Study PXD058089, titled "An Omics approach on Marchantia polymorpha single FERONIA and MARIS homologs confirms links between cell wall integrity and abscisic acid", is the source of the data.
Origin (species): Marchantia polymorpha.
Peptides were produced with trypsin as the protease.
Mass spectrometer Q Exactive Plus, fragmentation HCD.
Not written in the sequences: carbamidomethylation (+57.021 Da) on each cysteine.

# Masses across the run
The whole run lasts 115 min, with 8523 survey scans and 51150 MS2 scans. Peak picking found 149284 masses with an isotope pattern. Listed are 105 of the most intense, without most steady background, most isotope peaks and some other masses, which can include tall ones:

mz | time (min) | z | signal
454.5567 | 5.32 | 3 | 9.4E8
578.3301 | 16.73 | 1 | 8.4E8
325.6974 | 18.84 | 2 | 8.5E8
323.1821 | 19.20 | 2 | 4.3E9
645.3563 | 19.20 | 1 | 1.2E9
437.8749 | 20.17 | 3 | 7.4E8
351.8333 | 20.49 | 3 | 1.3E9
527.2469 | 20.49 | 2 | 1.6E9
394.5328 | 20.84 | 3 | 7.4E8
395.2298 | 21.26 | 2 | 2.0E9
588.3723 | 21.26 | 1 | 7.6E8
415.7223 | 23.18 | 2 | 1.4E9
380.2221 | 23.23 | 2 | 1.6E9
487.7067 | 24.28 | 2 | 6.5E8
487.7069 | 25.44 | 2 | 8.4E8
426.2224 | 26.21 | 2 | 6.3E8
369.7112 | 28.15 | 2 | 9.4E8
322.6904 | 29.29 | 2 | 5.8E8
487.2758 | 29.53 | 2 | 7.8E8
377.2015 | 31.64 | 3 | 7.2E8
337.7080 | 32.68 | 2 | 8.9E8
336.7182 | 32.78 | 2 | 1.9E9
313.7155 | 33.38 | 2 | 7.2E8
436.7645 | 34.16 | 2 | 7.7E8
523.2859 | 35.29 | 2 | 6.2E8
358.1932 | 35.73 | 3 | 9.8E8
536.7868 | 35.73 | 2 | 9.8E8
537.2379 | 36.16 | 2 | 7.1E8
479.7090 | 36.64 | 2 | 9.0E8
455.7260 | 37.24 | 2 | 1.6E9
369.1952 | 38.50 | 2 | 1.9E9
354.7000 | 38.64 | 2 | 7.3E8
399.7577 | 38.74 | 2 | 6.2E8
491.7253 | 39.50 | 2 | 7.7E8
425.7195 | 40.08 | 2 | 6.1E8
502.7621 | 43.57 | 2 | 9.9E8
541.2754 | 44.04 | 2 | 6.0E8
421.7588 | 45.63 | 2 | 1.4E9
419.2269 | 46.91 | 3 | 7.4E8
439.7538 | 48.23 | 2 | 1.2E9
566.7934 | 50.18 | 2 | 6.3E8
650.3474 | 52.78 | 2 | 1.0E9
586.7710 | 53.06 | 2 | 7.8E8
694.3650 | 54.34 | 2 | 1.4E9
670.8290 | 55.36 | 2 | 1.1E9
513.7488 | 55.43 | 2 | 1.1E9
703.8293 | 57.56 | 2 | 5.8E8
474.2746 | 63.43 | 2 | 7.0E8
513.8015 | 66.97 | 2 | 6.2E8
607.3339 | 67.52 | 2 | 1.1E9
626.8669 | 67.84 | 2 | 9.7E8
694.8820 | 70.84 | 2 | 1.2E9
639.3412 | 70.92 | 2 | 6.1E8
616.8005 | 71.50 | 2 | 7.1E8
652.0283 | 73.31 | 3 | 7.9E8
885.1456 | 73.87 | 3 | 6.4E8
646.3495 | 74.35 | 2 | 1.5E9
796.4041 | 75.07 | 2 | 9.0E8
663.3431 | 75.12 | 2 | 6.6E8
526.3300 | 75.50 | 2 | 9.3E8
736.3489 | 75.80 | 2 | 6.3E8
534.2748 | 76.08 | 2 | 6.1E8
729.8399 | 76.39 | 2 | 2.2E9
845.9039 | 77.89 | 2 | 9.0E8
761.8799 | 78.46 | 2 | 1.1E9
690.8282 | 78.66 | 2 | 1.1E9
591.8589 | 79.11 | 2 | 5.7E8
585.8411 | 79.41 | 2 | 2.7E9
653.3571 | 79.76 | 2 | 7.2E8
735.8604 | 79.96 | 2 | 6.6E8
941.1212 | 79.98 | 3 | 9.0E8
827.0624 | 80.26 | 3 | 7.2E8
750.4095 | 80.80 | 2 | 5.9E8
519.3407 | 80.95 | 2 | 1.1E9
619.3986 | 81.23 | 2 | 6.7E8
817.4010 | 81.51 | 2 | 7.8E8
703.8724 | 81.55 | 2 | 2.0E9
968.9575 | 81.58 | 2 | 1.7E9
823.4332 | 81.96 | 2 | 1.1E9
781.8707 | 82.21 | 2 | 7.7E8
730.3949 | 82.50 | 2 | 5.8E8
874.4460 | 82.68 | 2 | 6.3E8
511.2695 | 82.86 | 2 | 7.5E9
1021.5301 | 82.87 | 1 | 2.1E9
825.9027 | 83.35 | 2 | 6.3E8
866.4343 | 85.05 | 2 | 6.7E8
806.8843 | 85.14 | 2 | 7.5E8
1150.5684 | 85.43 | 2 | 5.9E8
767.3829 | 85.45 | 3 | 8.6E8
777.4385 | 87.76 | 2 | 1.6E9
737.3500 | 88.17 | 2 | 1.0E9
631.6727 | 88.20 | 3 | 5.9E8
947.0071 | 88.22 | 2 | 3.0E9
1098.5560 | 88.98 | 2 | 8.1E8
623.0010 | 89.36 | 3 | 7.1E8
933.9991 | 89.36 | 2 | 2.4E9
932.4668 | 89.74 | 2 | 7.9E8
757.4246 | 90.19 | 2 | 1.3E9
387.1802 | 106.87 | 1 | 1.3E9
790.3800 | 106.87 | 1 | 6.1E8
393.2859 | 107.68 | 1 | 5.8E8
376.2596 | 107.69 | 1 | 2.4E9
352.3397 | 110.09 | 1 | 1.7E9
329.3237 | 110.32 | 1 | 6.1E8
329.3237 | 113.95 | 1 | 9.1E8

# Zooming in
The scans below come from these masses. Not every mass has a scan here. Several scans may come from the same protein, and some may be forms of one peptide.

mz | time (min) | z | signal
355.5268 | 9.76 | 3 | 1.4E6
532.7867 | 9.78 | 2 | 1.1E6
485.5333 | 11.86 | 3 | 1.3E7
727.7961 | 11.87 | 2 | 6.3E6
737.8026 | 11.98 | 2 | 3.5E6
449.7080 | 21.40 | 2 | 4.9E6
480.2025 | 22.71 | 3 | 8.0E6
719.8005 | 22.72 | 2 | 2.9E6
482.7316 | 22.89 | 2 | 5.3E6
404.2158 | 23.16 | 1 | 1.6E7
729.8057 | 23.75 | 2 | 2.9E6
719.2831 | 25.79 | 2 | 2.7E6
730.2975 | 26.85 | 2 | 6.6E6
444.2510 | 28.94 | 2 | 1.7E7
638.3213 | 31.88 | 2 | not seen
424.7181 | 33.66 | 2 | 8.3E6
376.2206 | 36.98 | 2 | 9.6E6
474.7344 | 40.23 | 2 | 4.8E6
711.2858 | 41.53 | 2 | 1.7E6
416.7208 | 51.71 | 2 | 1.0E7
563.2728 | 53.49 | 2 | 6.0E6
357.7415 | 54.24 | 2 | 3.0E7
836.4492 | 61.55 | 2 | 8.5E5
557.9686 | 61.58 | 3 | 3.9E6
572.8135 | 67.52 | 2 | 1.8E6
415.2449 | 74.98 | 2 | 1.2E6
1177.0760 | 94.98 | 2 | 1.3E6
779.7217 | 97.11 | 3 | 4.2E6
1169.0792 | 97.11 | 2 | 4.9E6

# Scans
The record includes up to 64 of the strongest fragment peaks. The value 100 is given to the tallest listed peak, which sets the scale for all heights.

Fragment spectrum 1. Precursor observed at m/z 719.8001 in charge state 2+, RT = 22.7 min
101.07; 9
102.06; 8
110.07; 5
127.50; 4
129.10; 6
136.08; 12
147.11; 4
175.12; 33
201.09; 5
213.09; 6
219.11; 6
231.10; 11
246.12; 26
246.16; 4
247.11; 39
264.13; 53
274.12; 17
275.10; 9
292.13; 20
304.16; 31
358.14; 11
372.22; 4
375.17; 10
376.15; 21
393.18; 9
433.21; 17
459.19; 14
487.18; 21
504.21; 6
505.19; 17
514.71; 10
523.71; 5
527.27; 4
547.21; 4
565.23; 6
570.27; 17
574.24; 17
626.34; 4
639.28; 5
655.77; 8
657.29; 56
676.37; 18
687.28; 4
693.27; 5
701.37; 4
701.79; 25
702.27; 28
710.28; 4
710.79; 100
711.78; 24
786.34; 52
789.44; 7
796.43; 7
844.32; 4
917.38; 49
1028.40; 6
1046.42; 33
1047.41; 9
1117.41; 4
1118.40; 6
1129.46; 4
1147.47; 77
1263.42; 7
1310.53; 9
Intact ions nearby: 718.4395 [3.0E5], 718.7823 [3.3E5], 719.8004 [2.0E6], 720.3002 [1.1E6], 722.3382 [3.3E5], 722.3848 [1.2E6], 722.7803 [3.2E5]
Candidate: QYTEMESHEER
Probability correct: 99%
Fragment assignments: a1 101.07; imm. E 102.06; imm. H 110.07; imm. Y 136.08; y1 175.12; internal-TE-H2O 213.09; internal-TE 231.10; a2 264.13; b2-H2O 274.12; b2-NH3 275.10; b2 292.13; y2 304.16; b3-H2O 375.17; b3-NH3 376.15; b3 393.18; y3 433.21; y7 2+ 459.19; b4-H2O 504.21; b4-NH3 505.19; y8-H2O 2+ 514.71; y8 2+ 523.71; y9-H2O 2+ 565.23; y4 570.27; y9 2+ 574.24; y5-H2O 639.28; y10 2+ 655.77; y5 657.29; p-H2O 2+ 710.79; y6 786.34; y7 917.38; y8-H2O 1028.40; y8 1046.42; b9-H2O 1117.41; b9-NH3 1118.40; y9-H2O 1129.46; y9 1147.47; y10 1310.53

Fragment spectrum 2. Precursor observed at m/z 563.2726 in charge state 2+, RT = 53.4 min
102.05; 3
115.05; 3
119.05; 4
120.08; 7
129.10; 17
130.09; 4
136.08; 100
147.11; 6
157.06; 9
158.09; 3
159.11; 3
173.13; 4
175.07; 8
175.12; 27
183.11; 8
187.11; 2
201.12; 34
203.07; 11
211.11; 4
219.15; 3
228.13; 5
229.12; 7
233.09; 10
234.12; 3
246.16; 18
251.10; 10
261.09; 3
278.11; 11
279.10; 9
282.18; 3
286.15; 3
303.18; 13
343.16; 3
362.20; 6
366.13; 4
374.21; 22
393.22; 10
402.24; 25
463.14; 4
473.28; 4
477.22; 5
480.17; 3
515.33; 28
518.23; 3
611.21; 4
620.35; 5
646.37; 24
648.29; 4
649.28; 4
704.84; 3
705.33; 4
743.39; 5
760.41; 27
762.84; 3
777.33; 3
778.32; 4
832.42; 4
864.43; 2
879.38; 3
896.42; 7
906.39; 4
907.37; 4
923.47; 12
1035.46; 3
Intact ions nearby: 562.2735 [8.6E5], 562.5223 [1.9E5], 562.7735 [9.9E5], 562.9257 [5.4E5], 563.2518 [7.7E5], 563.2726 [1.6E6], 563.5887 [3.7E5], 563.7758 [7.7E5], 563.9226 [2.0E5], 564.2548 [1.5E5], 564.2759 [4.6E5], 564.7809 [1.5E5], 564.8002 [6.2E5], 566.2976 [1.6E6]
Candidate: SDYNMLVQR
Probability correct: 99%
Fragment assignments: imm. Y 136.08; y1-NH3 158.09; a2 175.07; y1 175.12; b2 203.07; internal-VQ 228.13; internal-DY-CO 251.10; internal-YN 278.11; internal-DY 279.10; y2-NH3 286.15; y2 303.18; b3 366.13; y3 402.24; b4-NH3 463.14; b4 480.17; y4 515.33; b5 611.21; y5 646.37; y6-NH3 743.39; y6 760.41; y7 923.47

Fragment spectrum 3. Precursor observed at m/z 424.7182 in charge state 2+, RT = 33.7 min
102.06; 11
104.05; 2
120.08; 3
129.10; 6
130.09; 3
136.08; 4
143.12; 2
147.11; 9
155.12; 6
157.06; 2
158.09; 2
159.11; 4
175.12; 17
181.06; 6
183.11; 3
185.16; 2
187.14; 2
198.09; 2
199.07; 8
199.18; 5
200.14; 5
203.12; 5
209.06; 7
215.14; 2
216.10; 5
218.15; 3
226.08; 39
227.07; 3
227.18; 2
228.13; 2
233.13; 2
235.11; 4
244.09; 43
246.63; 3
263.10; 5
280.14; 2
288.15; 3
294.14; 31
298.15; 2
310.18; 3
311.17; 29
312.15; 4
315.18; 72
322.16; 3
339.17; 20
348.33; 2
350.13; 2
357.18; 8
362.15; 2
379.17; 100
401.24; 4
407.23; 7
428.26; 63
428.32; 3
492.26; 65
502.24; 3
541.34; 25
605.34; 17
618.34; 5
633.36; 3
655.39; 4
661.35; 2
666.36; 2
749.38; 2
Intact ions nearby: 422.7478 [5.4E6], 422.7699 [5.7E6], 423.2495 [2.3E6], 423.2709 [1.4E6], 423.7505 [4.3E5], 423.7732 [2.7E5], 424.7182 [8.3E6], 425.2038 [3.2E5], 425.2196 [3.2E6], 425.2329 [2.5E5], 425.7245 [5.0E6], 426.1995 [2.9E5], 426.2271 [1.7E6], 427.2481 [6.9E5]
Candidate: ENILGM[Oxidation]R
Probability correct: 99%
Fragment assignments: a1 102.06; imm. M 104.05; y1-NH3 158.09; y1 175.12; internal-IL-CO 199.18; internal-NI-CO 200.14; a2 216.10; b2-H2O 226.08; b2-NH3 227.07; internal-IL 227.18; internal-NI 228.13; b2 244.09; y4 2+ 246.63; y3-CH4SO 315.18; y2 322.16; b3-H2O 339.17; b3 357.18; y3-NH3 362.15; y3 379.17; y4-CH4SO 428.26; y4 492.26; y5-CH4SO 541.34; y5 605.34; y6-CH4SO 655.39

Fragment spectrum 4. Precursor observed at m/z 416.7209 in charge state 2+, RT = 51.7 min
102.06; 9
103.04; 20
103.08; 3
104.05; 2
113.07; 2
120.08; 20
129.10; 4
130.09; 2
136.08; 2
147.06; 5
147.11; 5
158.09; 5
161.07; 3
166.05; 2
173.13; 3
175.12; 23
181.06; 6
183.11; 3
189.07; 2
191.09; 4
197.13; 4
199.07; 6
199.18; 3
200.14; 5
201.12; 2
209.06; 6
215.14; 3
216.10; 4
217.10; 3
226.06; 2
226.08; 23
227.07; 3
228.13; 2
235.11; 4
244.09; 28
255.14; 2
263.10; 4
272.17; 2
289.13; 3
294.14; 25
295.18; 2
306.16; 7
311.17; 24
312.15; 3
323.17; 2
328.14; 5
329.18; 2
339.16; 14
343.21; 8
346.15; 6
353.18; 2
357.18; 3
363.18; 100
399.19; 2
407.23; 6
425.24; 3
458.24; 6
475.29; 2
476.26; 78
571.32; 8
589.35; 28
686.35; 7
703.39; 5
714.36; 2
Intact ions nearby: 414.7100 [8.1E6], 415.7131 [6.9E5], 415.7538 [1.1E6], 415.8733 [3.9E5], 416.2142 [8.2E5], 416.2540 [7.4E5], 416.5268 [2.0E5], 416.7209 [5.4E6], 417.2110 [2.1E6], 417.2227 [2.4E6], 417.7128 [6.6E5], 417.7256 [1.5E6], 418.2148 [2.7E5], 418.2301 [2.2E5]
Against scan 3, this peptide measures about 15.99 Da lighter. The peaks in common include that scan's b2, b3 and y1. Moved by the same mass: that scan's y2 to 306.16, y3 to 363.18, y4 to 476.26, y5 to 589.35.
Candidate: ENILGMR
Probability correct: 99%
Fragment assignments: a1 102.06; imm. M 104.05; y1-NH3 158.09; internal-GM-CO 161.07; y1 175.12; internal-GM 189.07; internal-NI-CO 200.14; a2 216.10; b2-H2O 226.08; b2-NH3 227.07; internal-NI 228.13; b2 244.09; y2-NH3 289.13; y5 2+ 295.18; y2 306.16; a3 329.18; b3-H2O 339.16; y3-NH3 346.15; b3 357.18; y3 363.18; y4 476.26; y5 589.35; y6 703.39
Another precursor seems to contribute: FDLDAPR [z=2] - b2 263.10; y2 272.17; y3 343.21; y4 458.24; y5 571.32; y6 686.35

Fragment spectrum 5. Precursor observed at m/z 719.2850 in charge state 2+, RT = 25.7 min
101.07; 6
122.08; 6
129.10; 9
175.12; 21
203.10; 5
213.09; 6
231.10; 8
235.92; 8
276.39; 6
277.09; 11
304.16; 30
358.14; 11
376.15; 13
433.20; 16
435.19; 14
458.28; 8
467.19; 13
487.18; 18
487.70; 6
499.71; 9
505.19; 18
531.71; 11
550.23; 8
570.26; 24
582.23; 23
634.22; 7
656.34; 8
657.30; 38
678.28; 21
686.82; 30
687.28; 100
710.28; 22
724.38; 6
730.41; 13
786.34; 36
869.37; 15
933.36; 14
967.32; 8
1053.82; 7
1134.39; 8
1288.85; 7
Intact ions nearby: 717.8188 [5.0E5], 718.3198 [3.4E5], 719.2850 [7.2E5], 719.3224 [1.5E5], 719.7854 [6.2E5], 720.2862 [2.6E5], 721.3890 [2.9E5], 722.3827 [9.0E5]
Compared with scan 1, this peptide measures about 1.03 Da lighter. Shared peaks include scan 1's y1, y2, y3, y4, y5 and y6.
Candidate: [Gln->pyro-Glu]-QYTEM[Oxidation]ESHEER
Probability correct: 99%
Fragment assignments: imm. Q 101.07; y1 175.12; internal-TE-H2O 213.09; internal-TE 231.10; internal-EM[Oxidation] 277.09; y2 304.16; b3-H2O 358.14; b3 376.15; y3 433.20; y7-CH4SO 2+ 435.19; y7 2+ 467.19; b4-H2O 487.18; y8-CH4SO 2+ 499.71; b4 505.19; y8 2+ 531.71; y9-CH4SO 2+ 550.23; y4 570.26; y9 2+ 582.23; b5-H2O 634.22; y5 657.30; p-CH4SO 2+ 687.28; p-H2O 2+ 710.28; y6 786.34; y7-CH4SO 869.37; y7 933.36; b9 1134.39

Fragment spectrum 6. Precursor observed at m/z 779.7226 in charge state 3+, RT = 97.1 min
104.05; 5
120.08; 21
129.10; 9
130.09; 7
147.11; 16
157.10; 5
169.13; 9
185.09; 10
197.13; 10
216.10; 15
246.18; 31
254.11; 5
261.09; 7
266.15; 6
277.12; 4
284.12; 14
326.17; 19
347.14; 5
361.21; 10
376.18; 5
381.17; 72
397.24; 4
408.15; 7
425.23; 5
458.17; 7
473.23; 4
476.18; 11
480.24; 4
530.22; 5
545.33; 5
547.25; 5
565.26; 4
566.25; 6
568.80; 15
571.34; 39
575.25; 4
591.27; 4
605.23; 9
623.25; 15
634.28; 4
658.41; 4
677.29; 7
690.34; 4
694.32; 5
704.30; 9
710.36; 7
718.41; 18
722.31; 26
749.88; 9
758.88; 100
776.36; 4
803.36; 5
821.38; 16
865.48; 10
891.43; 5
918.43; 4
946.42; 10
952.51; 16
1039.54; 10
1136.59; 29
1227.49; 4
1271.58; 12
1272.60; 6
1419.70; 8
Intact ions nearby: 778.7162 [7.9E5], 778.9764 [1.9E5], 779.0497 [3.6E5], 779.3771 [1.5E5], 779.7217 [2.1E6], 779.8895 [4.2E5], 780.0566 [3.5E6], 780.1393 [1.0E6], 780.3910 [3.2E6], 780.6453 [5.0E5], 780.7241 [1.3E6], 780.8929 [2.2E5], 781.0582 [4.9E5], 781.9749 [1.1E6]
Candidate: SGAMEFVVPPADPSSFFPIDVK
Probability correct: 99%
Fragment assignments: imm. M 104.05; imm. F 120.08; y1-H2O 129.10; y1-NH3 130.09; y1 147.11; internal-PS-CO 157.10; internal-VP-CO 169.13; internal-PS 185.09; internal-VP 197.13; b3 216.10; y2 246.18; internal-ME 261.09; internal-PPA 266.15; internal-EF 277.12; internal-PAD 284.12; internal-PID 326.17; b4 347.14; y3 361.21; internal-EFV 376.18; internal-PPAD 381.17; internal-MEF 408.15; internal-PIDV 425.23; b5-H2O 458.17; internal-FPID 473.23; b5 476.18; internal-PPADPS 565.26; internal-PSSFF 566.25; y10 2+ 568.80; y5 571.34; b6-H2O 605.23; b6 623.25; a7 694.32; b7-H2O 704.30; y13 2+ 710.36; y6 718.41; b7 722.31; y14-H2O 2+ 749.88; y14 2+ 758.88; b8 821.38; y7 865.48; b9 918.43; y8 952.51; y9 1039.54; y10 1136.59; y13 1419.70

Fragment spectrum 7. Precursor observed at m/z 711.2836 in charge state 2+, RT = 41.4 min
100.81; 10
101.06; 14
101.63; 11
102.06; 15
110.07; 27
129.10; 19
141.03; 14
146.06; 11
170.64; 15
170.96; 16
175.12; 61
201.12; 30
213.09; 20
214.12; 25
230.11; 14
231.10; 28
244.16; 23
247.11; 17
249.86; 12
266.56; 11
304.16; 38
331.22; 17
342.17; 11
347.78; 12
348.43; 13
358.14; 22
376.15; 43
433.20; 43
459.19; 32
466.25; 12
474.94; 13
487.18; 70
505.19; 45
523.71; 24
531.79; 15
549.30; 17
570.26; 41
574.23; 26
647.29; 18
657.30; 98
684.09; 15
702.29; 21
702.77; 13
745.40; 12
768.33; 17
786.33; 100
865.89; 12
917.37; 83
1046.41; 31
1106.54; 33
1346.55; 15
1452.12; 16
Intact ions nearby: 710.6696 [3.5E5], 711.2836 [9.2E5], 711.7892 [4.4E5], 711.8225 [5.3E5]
Against scan 5, the neutral mass is about 16.00 Da lighter. The peaks in common include that scan's b3, b4, y1, y2, y3, y4, y5 and y6. Shifted by that mass, divided by the ion's charge: that scan's y7 to 917.37, y7 2+ to 459.19, y8 2+ to 523.71, y9 2+ to 574.23.
Candidate: [Gln->pyro-Glu]-QYTEMESHEER
Probability correct: 99%
Fragment assignments: imm. E 102.06; imm. H 110.07; y1 175.12; internal-TE-H2O 213.09; internal-TE 231.10; a2 247.11; y2 304.16; b3-H2O 358.14; b3 376.15; y3 433.20; y7 2+ 459.19; b4-H2O 487.18; b4 505.19; y8 2+ 523.71; y4 570.26; y9 2+ 574.23; y5 657.30; p-H2O 2+ 702.29; p-NH3 2+ 702.77; y6-H2O 768.33; y6 786.33; y7 917.37; y8 1046.41

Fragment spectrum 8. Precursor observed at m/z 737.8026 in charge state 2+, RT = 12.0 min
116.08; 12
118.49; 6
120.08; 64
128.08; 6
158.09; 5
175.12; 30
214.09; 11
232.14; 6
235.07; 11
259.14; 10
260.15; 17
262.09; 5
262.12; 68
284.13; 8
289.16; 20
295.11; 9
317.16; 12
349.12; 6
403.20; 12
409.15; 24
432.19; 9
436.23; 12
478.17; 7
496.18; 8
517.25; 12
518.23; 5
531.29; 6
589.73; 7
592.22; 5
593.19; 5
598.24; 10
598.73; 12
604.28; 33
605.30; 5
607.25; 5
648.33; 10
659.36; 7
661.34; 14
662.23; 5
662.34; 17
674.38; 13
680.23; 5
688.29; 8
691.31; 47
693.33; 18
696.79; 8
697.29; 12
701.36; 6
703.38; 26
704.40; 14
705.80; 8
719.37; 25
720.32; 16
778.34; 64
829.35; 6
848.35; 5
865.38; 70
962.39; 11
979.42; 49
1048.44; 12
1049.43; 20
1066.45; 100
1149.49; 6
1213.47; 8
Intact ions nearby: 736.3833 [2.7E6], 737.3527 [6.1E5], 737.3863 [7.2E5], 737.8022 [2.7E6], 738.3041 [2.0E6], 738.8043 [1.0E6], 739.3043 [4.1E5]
Candidate: GGFM[Oxidation]SNSSSSNNGGR
Probability correct: 99%
Fragment assignments: imm. F 120.08; y1-NH3 158.09; y1 175.12; y2 232.14; internal-M[Oxidation]S 235.07; b3 262.12; y3 289.16; internal-FM[Oxidation] 295.11; internal-M[Oxidation]SN 349.12; y4 403.20; b4 409.15; b5-CH4SO 432.19; b5-H2O 478.17; b5 496.18; y5 517.25; b6-H2O 592.22; b6-NH3 593.19; y12-H2O 2+ 598.24; y12-NH3 2+ 598.73; y6 604.28; y12 2+ 607.25; b7-NH3 680.23; y7 691.31; p-CH4SO 2+ 705.80; y8 778.34; y9-NH3 848.35; y9 865.38; y10-NH3 962.39; y10 979.42; y11-H2O 1048.44; y11-NH3 1049.43; y11 1066.45; y12-CH4SO 1149.49; y12 1213.47

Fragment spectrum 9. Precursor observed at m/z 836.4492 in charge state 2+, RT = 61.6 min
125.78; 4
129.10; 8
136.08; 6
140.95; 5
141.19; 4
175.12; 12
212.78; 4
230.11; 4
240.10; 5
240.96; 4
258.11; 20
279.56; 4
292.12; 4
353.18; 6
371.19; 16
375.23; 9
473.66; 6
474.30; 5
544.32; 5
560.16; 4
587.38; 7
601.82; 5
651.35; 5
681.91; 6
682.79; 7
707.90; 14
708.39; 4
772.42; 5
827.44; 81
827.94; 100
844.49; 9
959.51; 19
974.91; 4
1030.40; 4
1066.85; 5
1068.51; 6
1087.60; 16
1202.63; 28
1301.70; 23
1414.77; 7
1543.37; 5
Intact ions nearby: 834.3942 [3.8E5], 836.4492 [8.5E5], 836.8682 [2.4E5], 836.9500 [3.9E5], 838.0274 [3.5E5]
Candidate: QEIVDKDQEIVSLR
Probability correct: 99%
Fragment assignments: y1 175.12; a2 230.11; b2-H2O 240.10; b2 258.11; b3-H2O 353.18; b3 371.19; y3 375.23; y4 474.30; y5 587.38; y10 2+ 601.82; y11 2+ 651.35; y12 2+ 707.90; y13 2+ 772.42; p-H2O 2+ 827.44; p-NH3 2+ 827.94; y7 844.49; y8 959.51; y9 1087.60; y10 1202.63; y11 1301.70; y12 1414.77

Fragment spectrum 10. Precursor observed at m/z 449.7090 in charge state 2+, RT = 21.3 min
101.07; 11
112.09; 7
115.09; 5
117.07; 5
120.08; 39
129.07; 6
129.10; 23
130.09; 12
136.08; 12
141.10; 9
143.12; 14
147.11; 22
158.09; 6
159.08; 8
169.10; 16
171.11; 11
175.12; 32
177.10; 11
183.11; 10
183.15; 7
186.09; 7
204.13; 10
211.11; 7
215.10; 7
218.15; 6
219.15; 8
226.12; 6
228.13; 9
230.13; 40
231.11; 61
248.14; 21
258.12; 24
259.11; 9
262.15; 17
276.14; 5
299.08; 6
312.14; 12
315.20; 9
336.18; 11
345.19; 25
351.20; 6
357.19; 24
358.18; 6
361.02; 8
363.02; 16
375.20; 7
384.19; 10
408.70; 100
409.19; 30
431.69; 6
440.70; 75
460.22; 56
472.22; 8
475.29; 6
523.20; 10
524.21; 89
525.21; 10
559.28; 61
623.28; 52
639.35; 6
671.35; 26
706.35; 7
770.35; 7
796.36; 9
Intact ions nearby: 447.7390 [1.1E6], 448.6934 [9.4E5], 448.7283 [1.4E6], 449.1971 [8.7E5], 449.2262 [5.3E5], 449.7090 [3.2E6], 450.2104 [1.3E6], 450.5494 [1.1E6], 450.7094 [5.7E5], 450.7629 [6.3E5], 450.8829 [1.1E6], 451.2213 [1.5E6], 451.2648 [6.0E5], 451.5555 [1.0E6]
Candidate: QFVDM[Oxidation]SR
Probability correct: 99%
Fragment assignments: a1 101.07; imm. R-NH3 112.09; imm. F 120.08; y1-NH3 158.09; y1 175.12; a2 248.14; b2-H2O 258.12; b2-NH3 259.11; y2 262.15; b2 276.14; y5 2+ 312.14; y3-CH4SO 345.19; b3-H2O 357.19; b3-NH3 358.18; b3 375.20; y3 409.19; p-H2O 2+ 440.70; y4-CH4SO 460.22; b4-H2O 472.22; y4 524.21; y5-CH4SO 559.28; y5 623.28; y6-CH4SO 706.35; y6 770.35

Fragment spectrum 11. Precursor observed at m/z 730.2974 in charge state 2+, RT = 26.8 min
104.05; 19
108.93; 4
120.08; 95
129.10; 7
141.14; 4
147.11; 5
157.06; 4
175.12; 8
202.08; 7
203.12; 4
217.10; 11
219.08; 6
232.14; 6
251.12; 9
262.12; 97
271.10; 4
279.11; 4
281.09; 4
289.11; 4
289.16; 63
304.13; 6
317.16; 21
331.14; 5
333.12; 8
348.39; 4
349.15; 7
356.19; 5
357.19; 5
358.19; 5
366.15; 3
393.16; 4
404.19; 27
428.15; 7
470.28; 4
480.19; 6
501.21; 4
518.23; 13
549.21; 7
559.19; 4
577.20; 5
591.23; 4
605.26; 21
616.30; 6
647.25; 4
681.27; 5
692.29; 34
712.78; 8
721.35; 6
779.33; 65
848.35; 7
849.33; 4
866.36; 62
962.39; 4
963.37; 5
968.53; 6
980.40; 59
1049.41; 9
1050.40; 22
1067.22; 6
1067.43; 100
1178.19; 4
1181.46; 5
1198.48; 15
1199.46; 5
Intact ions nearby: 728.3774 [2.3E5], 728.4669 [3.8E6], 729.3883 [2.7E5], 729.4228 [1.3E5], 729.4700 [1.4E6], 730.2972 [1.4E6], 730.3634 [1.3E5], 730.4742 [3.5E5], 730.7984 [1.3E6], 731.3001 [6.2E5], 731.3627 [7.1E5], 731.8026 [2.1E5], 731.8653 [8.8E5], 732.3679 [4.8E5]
Compared with scan 8, this peptide measures about 15.01 Da lighter. Shared peaks include scan 8's b3, y1, y2 and y3. Shifted by that mass: scan 8's y12 to 1198.48.
Candidate: GGFMSNSSSSNN[Deamidated]GGR
Probability correct: 99%
Fragment assignments: imm. M 104.05; imm. F 120.08; y1 175.12; internal-SN 202.08; internal-MS 219.08; y2 232.14; internal-FM-CO 251.12; b3 262.12; internal-SNS-H2O 271.10; internal-FM 279.11; internal-SNS 289.11; y3 289.16; internal-MSN 333.12; internal-FMS 366.15; b4 393.16; y4 404.19; b5 480.19; y5-NH3 501.21; y5 518.23; b6-NH3 577.20; y12-NH3 2+ 591.23; y6 605.26; b7 681.27; y7 692.29; y8 779.33; y9-H2O 848.35; y9-NH3 849.33; y9 866.36; y10-H2O 962.39; y10-NH3 963.37; y10 980.40; y11-H2O 1049.41; y11-NH3 1050.40; y11 1067.43; y12 1198.48

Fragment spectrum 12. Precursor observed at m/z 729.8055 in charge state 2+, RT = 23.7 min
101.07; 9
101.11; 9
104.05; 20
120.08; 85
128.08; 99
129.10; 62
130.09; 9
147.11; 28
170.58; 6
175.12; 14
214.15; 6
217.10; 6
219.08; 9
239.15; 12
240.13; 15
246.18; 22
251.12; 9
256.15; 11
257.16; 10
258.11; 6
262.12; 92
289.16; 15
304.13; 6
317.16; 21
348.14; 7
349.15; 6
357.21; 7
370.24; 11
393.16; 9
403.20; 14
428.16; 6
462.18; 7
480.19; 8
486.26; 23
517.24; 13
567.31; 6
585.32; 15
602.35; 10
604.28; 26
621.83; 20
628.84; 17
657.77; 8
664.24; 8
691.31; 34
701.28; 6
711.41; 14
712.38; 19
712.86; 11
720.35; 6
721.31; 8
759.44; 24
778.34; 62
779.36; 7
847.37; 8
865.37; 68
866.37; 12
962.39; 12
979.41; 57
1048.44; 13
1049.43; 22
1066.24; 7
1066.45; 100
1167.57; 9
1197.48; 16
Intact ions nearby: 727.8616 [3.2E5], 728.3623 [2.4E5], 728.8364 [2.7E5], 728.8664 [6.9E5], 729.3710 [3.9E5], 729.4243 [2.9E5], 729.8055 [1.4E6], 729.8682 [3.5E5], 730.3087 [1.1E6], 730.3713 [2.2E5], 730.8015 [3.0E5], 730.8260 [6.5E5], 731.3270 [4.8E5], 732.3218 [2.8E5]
Compared with scan 11, this peptide measures about 0.98 Da lighter. Recurring here: that scan's b3, b4, b5, y1 and y3. Moved by the same mass: that scan's y4 to 403.20, y5 to 517.24, y6 to 604.28, y7 to 691.31, y8 to 778.34.
Candidate: GGFMSNSSSSNNGGR
Probability correct: 99%
Fragment assignments: imm. M 104.05; imm. F 120.08; y1 175.12; internal-MS 219.08; b3 262.12; y3 289.16; b4 393.16; y4 403.20; b5-H2O 462.18; b5 480.19; y5 517.24; y6 604.28; b7-NH3 664.24; y7 691.31; y14 2+ 701.28; y8 778.34; y9-H2O 847.37; y9 865.37; y10-NH3 962.39; y10 979.41; y11-H2O 1048.44; y11-NH3 1049.43; y11 1066.45; y12 1197.48

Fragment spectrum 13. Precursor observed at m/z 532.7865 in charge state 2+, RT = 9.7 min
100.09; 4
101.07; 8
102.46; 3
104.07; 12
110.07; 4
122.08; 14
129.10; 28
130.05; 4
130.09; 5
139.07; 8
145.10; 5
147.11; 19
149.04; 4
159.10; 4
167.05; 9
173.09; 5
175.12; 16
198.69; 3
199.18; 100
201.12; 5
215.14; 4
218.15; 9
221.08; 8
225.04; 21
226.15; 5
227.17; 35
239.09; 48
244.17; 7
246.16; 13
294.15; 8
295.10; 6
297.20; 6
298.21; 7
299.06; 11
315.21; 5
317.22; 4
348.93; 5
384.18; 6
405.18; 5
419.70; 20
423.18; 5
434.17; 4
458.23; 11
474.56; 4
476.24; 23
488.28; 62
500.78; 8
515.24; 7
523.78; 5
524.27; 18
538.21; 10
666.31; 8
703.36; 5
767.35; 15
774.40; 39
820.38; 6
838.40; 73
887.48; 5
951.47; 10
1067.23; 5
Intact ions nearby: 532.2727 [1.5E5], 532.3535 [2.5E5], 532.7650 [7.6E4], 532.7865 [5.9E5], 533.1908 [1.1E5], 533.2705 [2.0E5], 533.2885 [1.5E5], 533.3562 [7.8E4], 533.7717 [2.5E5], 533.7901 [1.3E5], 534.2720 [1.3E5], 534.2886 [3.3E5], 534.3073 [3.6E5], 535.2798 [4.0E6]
Candidate: IIATKDEM[Oxidation]K
Probability correct: 99%
Fragment assignments: y1-H2O 129.10; y1-NH3 130.09; internal-AT-CO 145.10; y1 147.11; internal-AT 173.09; a2 199.18; b2 227.17; y2 294.15; b3 298.21; y6 2+ 384.18; y3-H2O 405.18; y7 2+ 419.70; y3 423.18; y8 2+ 476.24; p-CH4SO 2+ 500.78; p-H2O 2+ 523.78; p-NH3 2+ 524.27; y4 538.21; y5 666.31; y6-CH4SO 703.36; y6 767.35; y7-CH4SO 774.40; y7 838.40; y8-CH4SO 887.48; y8 951.47

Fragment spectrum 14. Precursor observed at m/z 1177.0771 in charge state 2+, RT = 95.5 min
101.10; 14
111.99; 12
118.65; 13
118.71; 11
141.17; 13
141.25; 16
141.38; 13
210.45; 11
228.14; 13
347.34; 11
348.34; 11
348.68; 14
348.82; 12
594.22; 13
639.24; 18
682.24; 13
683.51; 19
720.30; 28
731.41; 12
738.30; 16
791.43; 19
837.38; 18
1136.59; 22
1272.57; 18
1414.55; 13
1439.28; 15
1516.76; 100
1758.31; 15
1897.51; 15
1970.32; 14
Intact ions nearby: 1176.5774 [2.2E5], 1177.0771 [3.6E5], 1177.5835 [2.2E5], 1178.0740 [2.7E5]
Compared with scan 6, the neutral mass is about 15.99 Da heavier. Recurring here: scan 6's y10. Moved by the same mass: scan 6's b6 to 639.24, b7 to 738.30, b8 to 837.38.
Candidate: SGAM[Oxidation]EFVVPPADPSSFFPIDVK
Probability correct: 60%
Fragment assignments: b6 639.24; b7-H2O 720.30; b7 738.30; b8 837.38; y10 1136.59; y14 1516.76

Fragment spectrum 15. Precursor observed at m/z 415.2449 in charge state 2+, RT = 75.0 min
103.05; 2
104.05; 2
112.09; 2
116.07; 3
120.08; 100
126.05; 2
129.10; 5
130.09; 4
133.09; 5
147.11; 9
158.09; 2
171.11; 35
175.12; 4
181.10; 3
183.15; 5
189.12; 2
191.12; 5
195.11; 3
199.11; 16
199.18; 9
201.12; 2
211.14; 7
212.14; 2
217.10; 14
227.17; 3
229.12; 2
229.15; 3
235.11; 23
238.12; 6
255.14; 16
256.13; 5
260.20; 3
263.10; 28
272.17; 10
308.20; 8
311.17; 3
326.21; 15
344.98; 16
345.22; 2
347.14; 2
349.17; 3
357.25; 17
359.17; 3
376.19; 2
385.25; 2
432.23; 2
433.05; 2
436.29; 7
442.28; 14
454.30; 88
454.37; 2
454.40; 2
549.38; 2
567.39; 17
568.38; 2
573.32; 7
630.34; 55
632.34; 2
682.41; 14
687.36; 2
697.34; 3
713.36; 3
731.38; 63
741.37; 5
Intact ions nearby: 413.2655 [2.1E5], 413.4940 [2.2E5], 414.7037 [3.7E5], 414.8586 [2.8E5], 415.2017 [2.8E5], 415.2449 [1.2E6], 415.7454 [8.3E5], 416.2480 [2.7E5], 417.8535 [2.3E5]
Candidate: FDIPPLK
Probability correct: 99%
Fragment assignments: imm. F 120.08; y1-H2O 129.10; y1-NH3 130.09; y1 147.11; internal-IP-CO 183.15; internal-PP 195.11; internal-DI-CO 201.12; internal-IP 211.14; internal-DI 229.12; a2 235.11; y2 260.20; b2 263.10; internal-IPP 308.20; y3 357.25; b3 376.19; y4-H2O 436.29; y4 454.30; y5 567.39; y6 682.41

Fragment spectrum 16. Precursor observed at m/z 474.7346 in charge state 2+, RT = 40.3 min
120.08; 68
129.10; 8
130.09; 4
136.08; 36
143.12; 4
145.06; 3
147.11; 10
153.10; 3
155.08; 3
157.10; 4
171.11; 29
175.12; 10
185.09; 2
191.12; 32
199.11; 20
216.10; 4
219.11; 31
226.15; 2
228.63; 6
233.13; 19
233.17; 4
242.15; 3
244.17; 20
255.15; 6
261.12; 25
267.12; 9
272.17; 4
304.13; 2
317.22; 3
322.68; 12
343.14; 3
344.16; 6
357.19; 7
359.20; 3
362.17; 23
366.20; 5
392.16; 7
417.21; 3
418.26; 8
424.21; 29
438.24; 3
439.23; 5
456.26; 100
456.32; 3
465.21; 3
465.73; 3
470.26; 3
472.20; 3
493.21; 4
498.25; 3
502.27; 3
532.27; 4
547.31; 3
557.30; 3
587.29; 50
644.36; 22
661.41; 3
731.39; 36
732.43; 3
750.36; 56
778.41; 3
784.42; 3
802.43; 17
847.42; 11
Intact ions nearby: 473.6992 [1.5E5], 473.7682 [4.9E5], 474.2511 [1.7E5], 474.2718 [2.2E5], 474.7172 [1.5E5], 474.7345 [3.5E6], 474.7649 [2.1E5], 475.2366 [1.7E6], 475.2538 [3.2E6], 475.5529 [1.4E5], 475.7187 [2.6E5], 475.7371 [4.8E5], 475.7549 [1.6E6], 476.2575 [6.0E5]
Candidate: TPYMPSPR
Probability correct: 99%
Fragment assignments: imm. Y 136.08; internal-PS-CO 157.10; a2 171.11; y1 175.12; internal-PS 185.09; b2 199.11; y4 2+ 228.63; internal-PY-CO 233.13; y2-NH3 255.15; internal-PY 261.12; y2 272.17; b3-H2O 344.16; y3 359.20; b3 362.17; internal-PYM 392.16; y7 2+ 424.21; y4-H2O 438.24; y4-NH3 439.23; y4 456.26; p-H2O 2+ 465.73; b4 493.21; y5 587.29; y6 750.36; y7 847.42

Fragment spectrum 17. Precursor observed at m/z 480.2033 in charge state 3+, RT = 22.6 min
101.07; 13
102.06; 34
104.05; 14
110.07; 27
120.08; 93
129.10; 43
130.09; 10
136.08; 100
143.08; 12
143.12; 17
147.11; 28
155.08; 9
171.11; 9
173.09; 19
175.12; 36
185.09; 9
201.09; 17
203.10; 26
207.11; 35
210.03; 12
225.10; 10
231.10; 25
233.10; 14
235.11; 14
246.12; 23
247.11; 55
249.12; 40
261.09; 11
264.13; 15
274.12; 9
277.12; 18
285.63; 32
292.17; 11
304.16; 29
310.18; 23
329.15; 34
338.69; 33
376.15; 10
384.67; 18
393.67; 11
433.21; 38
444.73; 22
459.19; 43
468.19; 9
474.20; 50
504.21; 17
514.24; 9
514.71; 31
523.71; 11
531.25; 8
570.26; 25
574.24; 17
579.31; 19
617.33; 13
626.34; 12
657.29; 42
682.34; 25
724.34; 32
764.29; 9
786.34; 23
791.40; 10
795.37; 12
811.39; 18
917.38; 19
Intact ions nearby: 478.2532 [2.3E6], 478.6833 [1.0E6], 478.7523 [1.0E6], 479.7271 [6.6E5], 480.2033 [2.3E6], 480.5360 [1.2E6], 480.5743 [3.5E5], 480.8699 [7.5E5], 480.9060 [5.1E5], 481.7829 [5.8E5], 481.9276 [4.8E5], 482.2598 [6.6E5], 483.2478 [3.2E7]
The same neutral mass as scan 1, in a different charge state and at about the same time. Shared peaks include scan 1's y3, y4, y5, y6, y7, y7 2+, y8 2+ and y9 2+.
Candidate: QYTEMESHEER
Probability correct: 99%
Fragment assignments: a1 101.07; imm. E 102.06; imm. M 104.05; imm. H 110.07; imm. Y 136.08; y1 175.12; internal-TE-CO 203.10; internal-SH 225.10; internal-TE 231.10; internal-EM-CO 233.10; internal-EM 261.09; a2 264.13; b2-H2O 274.12; y4-NH3 2+ 277.12; y4 2+ 285.63; y2 304.16; y5 2+ 329.15; b3-NH3 376.15; y6-H2O 2+ 384.67; y6 2+ 393.67; y3 433.21; y7 2+ 459.19; p-H2O 3+ 474.20; b4-H2O 504.21; y8-H2O 2+ 514.71; y8 2+ 523.71; y4 570.26; y9 2+ 574.24; y5 657.29; b6-H2O 764.29; y6 786.34; y7 917.38

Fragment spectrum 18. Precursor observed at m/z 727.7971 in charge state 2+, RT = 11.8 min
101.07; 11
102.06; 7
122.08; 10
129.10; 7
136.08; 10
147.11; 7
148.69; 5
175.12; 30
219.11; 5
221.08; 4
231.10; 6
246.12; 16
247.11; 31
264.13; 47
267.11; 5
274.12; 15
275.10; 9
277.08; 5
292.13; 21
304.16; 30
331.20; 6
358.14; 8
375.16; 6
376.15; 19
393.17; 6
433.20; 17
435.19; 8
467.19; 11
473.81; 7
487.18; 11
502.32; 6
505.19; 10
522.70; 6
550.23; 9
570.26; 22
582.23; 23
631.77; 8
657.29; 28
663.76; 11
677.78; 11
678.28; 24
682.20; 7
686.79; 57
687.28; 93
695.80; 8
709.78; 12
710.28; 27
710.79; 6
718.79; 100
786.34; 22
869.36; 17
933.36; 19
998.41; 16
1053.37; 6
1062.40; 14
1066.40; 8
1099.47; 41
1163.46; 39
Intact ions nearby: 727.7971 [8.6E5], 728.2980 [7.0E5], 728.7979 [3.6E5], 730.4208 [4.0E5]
Compared with scan 17, this peptide measures about 15.99 Da heavier. Shared peaks include scan 17's y1, y2, y3, y4, y5 and y6. Moved by the same mass, divided by the ion's charge: scan 17's y7 to 933.36, y7 2+ to 467.19, y9 2+ to 582.23.
Candidate: QYTEM[Oxidation]ESHEER
Probability correct: 99%
Fragment assignments: a1 101.07; imm. E 102.06; imm. Y 136.08; y1 175.12; internal-TE 231.10; a2 264.13; internal-HE 267.11; b2-H2O 274.12; b2-NH3 275.10; internal-EM[Oxidation] 277.08; b2 292.13; y2 304.16; b3-H2O 375.16; b3-NH3 376.15; b3 393.17; y3 433.20; y7-CH4SO 2+ 435.19; y7 2+ 467.19; b4-NH3 505.19; y8-H2O 2+ 522.70; y9-CH4SO 2+ 550.23; y4 570.26; y9 2+ 582.23; y10-CH4SO 2+ 631.77; y5 657.29; y10 2+ 663.76; p-CH4SO 2+ 695.80; p-H2O 2+ 718.79; y6 786.34; y7-CH4SO 869.36; y7 933.36; y8-CH4SO 998.41; y8 1062.40; y9 1163.46

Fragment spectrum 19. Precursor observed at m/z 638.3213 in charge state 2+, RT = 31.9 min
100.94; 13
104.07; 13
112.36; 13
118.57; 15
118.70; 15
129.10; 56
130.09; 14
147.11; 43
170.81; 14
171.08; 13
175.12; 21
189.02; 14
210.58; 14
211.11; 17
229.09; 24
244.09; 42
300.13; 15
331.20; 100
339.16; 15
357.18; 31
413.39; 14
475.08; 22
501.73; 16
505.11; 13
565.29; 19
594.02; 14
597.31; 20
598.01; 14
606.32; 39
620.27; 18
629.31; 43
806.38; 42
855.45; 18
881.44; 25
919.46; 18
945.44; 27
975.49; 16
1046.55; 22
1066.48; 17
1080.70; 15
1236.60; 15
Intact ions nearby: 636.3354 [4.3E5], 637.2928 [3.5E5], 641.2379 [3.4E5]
Compared with scan 3, this peptide measures about 427.21 Da heavier. Shared peaks include scan 3's b2 and b3. Shifted by that mass: that scan's y3 to 806.38 (y7 here), y4 to 919.46 (y8 here).
Candidate: ENILGM[Oxidation]RDPSK
Probability correct: 99%
Fragment assignments: y1-H2O 129.10; y1-NH3 130.09; y1 147.11; b2 244.09; y3 331.20; b3-H2O 339.16; b3 357.18; y10-NH3 2+ 565.29; p-CH4SO 2+ 606.32; p-H2O 2+ 629.31; y7 806.38; b8-CH4SO 881.44; y8 919.46; b8 945.44

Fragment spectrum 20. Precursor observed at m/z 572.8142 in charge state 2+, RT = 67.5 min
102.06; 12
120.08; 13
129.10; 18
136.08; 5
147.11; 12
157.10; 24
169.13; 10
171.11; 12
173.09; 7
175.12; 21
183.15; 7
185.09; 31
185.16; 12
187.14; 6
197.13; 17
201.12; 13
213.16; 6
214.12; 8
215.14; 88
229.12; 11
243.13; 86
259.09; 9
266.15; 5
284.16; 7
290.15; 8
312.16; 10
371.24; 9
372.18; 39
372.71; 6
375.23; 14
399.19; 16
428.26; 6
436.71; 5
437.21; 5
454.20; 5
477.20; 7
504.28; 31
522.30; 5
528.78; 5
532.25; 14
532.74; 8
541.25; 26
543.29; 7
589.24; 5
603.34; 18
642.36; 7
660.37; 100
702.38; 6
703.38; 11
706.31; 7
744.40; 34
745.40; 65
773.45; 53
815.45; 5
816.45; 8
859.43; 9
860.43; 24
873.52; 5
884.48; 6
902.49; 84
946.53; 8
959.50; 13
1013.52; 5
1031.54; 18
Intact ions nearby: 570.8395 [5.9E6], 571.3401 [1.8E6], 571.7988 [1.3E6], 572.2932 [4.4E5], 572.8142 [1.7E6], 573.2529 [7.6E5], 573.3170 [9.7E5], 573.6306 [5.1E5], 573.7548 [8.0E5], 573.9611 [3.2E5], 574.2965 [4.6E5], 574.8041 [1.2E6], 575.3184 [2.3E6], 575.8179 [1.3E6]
Candidate: LEELGVESLR
Probability correct: 99%
Fragment assignments: imm. E 102.06; internal-GV-CO 129.10; internal-GV 157.10; internal-LG 171.11; y1 175.12; internal-SL 201.12; a2 215.14; internal-VE 229.12; b2 243.13; internal-EE 259.09; b3 372.18; y3 375.23; y4 504.28; y5 603.34; y6-H2O 642.36; y6 660.37; y7 773.45; y8-H2O 884.48; y8 902.49; y9-H2O 1013.52; y9 1031.54
Another precursor seems to contribute: SPVDPFEPVR [z=2] - b2 185.09; b3 284.16; y3 371.24; b4 399.19; y6 744.40; y7 859.43

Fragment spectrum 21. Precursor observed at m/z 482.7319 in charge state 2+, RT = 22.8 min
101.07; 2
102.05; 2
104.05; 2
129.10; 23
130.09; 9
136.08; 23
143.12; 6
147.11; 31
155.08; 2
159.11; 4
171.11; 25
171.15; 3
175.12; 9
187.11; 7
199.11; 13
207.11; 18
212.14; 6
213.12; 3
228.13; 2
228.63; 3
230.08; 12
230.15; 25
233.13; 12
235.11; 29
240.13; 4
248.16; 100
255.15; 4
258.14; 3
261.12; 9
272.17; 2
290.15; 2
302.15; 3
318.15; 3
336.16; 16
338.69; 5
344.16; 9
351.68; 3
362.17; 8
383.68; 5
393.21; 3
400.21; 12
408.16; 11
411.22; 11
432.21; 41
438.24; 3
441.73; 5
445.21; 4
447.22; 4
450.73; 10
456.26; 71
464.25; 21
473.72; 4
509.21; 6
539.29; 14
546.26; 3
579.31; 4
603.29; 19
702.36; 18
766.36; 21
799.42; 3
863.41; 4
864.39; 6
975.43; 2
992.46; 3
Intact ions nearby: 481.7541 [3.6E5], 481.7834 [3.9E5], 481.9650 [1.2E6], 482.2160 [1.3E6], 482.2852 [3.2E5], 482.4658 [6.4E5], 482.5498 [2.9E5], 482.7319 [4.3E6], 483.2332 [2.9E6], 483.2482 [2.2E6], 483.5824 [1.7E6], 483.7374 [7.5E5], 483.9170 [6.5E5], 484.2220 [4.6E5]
Compared with scan 16, this peptide measures about 15.99 Da heavier. Shared peaks include scan 16's b2, b3, y1, y2, y4 and y4 2+. Moved by the same mass, divided by the ion's charge: that scan's b4 to 509.21, y5 to 603.29, y6 to 766.36, y7 to 863.41, y7 2+ to 432.21.
Candidate: TPYM[Oxidation]PSPR
Probability correct: 99%
Fragment assignments: imm. M 104.05; imm. Y 136.08; a2 171.11; y1 175.12; b2 199.11; y4 2+ 228.63; y2-NH3 255.15; y2 272.17; y5 2+ 302.15; b3-H2O 344.16; y6-CH4SO 2+ 351.68; b3 362.17; y6 2+ 383.68; y7-CH4SO 2+ 400.21; internal-PYM[Oxidation] 408.16; y7 2+ 432.21; y4-H2O 438.24; b4-CH4SO 445.21; p-CH4SO 2+ 450.73; y4 456.26; p-H2O 2+ 473.72; b4 509.21; y5-CH4SO 539.29; y5 603.29; y6-CH4SO 702.36; y6 766.36; y7-CH4SO 799.42; y7 863.41

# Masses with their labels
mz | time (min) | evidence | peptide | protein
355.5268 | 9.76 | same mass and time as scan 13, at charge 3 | IIATKDEM[Oxidation]K | Coatomer subunit delta (A0A176VDM9)
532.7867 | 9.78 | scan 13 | IIATKDEM[Oxidation]K | Coatomer subunit delta (A0A176VDM9)
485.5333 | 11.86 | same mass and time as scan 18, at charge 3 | QYTEM[Oxidation]ESHEER | Coatomer subunit delta (A0A176VDM9)
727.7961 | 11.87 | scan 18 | QYTEM[Oxidation]ESHEER | Coatomer subunit delta (A0A176VDM9)
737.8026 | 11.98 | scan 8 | GGFM[Oxidation]SNSSSSNNGGR | Coatomer subunit delta (A0A176VDM9)
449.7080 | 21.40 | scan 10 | QFVDM[Oxidation]SR | Coatomer subunit delta (A0A176VDM9)
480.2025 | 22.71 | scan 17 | QYTEMESHEER | Coatomer subunit delta (A0A176VDM9)
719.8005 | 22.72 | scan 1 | QYTEMESHEER | Coatomer subunit delta (A0A176VDM9)
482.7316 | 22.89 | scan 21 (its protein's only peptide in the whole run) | TPYM[Oxidation]PSPR | C3H1-type domain-containing protein (A0A176VZ11) (rests on one peptide)
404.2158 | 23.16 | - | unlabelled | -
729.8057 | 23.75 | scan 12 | GGFMSNSSSSNNGGR | Coatomer subunit delta (A0A176VDM9)
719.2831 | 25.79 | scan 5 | [Gln->pyro-Glu]-QYTEM[Oxidation]ESHEER | Coatomer subunit delta (A0A176VDM9)
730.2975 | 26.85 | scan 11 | GGFMSNSSSSNN[Deamidated]GGR | Coatomer subunit delta (A0A176VDM9)
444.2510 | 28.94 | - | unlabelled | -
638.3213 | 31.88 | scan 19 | ENILGM[Oxidation]RDPSK | Coatomer subunit delta (A0A176VDM9)
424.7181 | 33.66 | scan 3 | ENILGM[Oxidation]R | Coatomer subunit delta (A0A176VDM9)
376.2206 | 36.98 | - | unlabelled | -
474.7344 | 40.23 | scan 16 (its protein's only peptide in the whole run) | TPYMPSPR | C3H1-type domain-containing protein (A0A176VZ11) (rests on one peptide)
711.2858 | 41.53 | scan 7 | [Gln->pyro-Glu]-QYTEMESHEER | Coatomer subunit delta (A0A176VDM9)
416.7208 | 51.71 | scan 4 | ENILGMR | Coatomer subunit delta (A0A176VDM9)
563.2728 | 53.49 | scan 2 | SDYNMLVQR | BTB domain-containing protein (A0A176W250)
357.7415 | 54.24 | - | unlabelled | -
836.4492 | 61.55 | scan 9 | QEIVDKDQEIVSLR | BTB domain-containing protein (A0A176W250)
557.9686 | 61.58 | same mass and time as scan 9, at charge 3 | QEIVDKDQEIVSLR | BTB domain-containing protein (A0A176W250)
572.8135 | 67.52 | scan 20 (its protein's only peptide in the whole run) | LEELGVESLR | Probable UDP-N-acetylglucosamine--peptide N-acetylglucosaminyltransferase SPINDLY (A0A176VNS1) (rests on one peptide)
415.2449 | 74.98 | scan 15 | FDIPPLK | BTB domain-containing protein (A0A176W250)
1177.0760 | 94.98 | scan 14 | SGAM[Oxidation]EFVVPPADPSSFFPIDVK (uncertain) | Coatomer subunit delta (A0A176VDM9), if the peptide is right
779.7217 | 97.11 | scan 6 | SGAMEFVVPPADPSSFFPIDVK | Coatomer subunit delta (A0A176VDM9)
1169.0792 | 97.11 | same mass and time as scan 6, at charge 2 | SGAMEFVVPPADPSSFFPIDVK | Coatomer subunit delta (A0A176VDM9)

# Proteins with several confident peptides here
- Scans 1, 3, 4, 5, 6, 7, 8, 10, 11, 12, 13, 17, 18 and 19: 7 peptides of Coatomer subunit delta (AXG93_3810s1120, A0A176VDM9). These scans cover residues 146-152, 258-268, 278-286, 308-322, 483-493 and 592-613 of its 665 residues. Scan 14 may belong here too.
- Scans 2, 9 and 15: 3 peptides of BTB domain-containing protein (AXG93_4542s1420, A0A176W250). These scans cover residues 67-80, 188-194 and 245-253 of its 281 residues.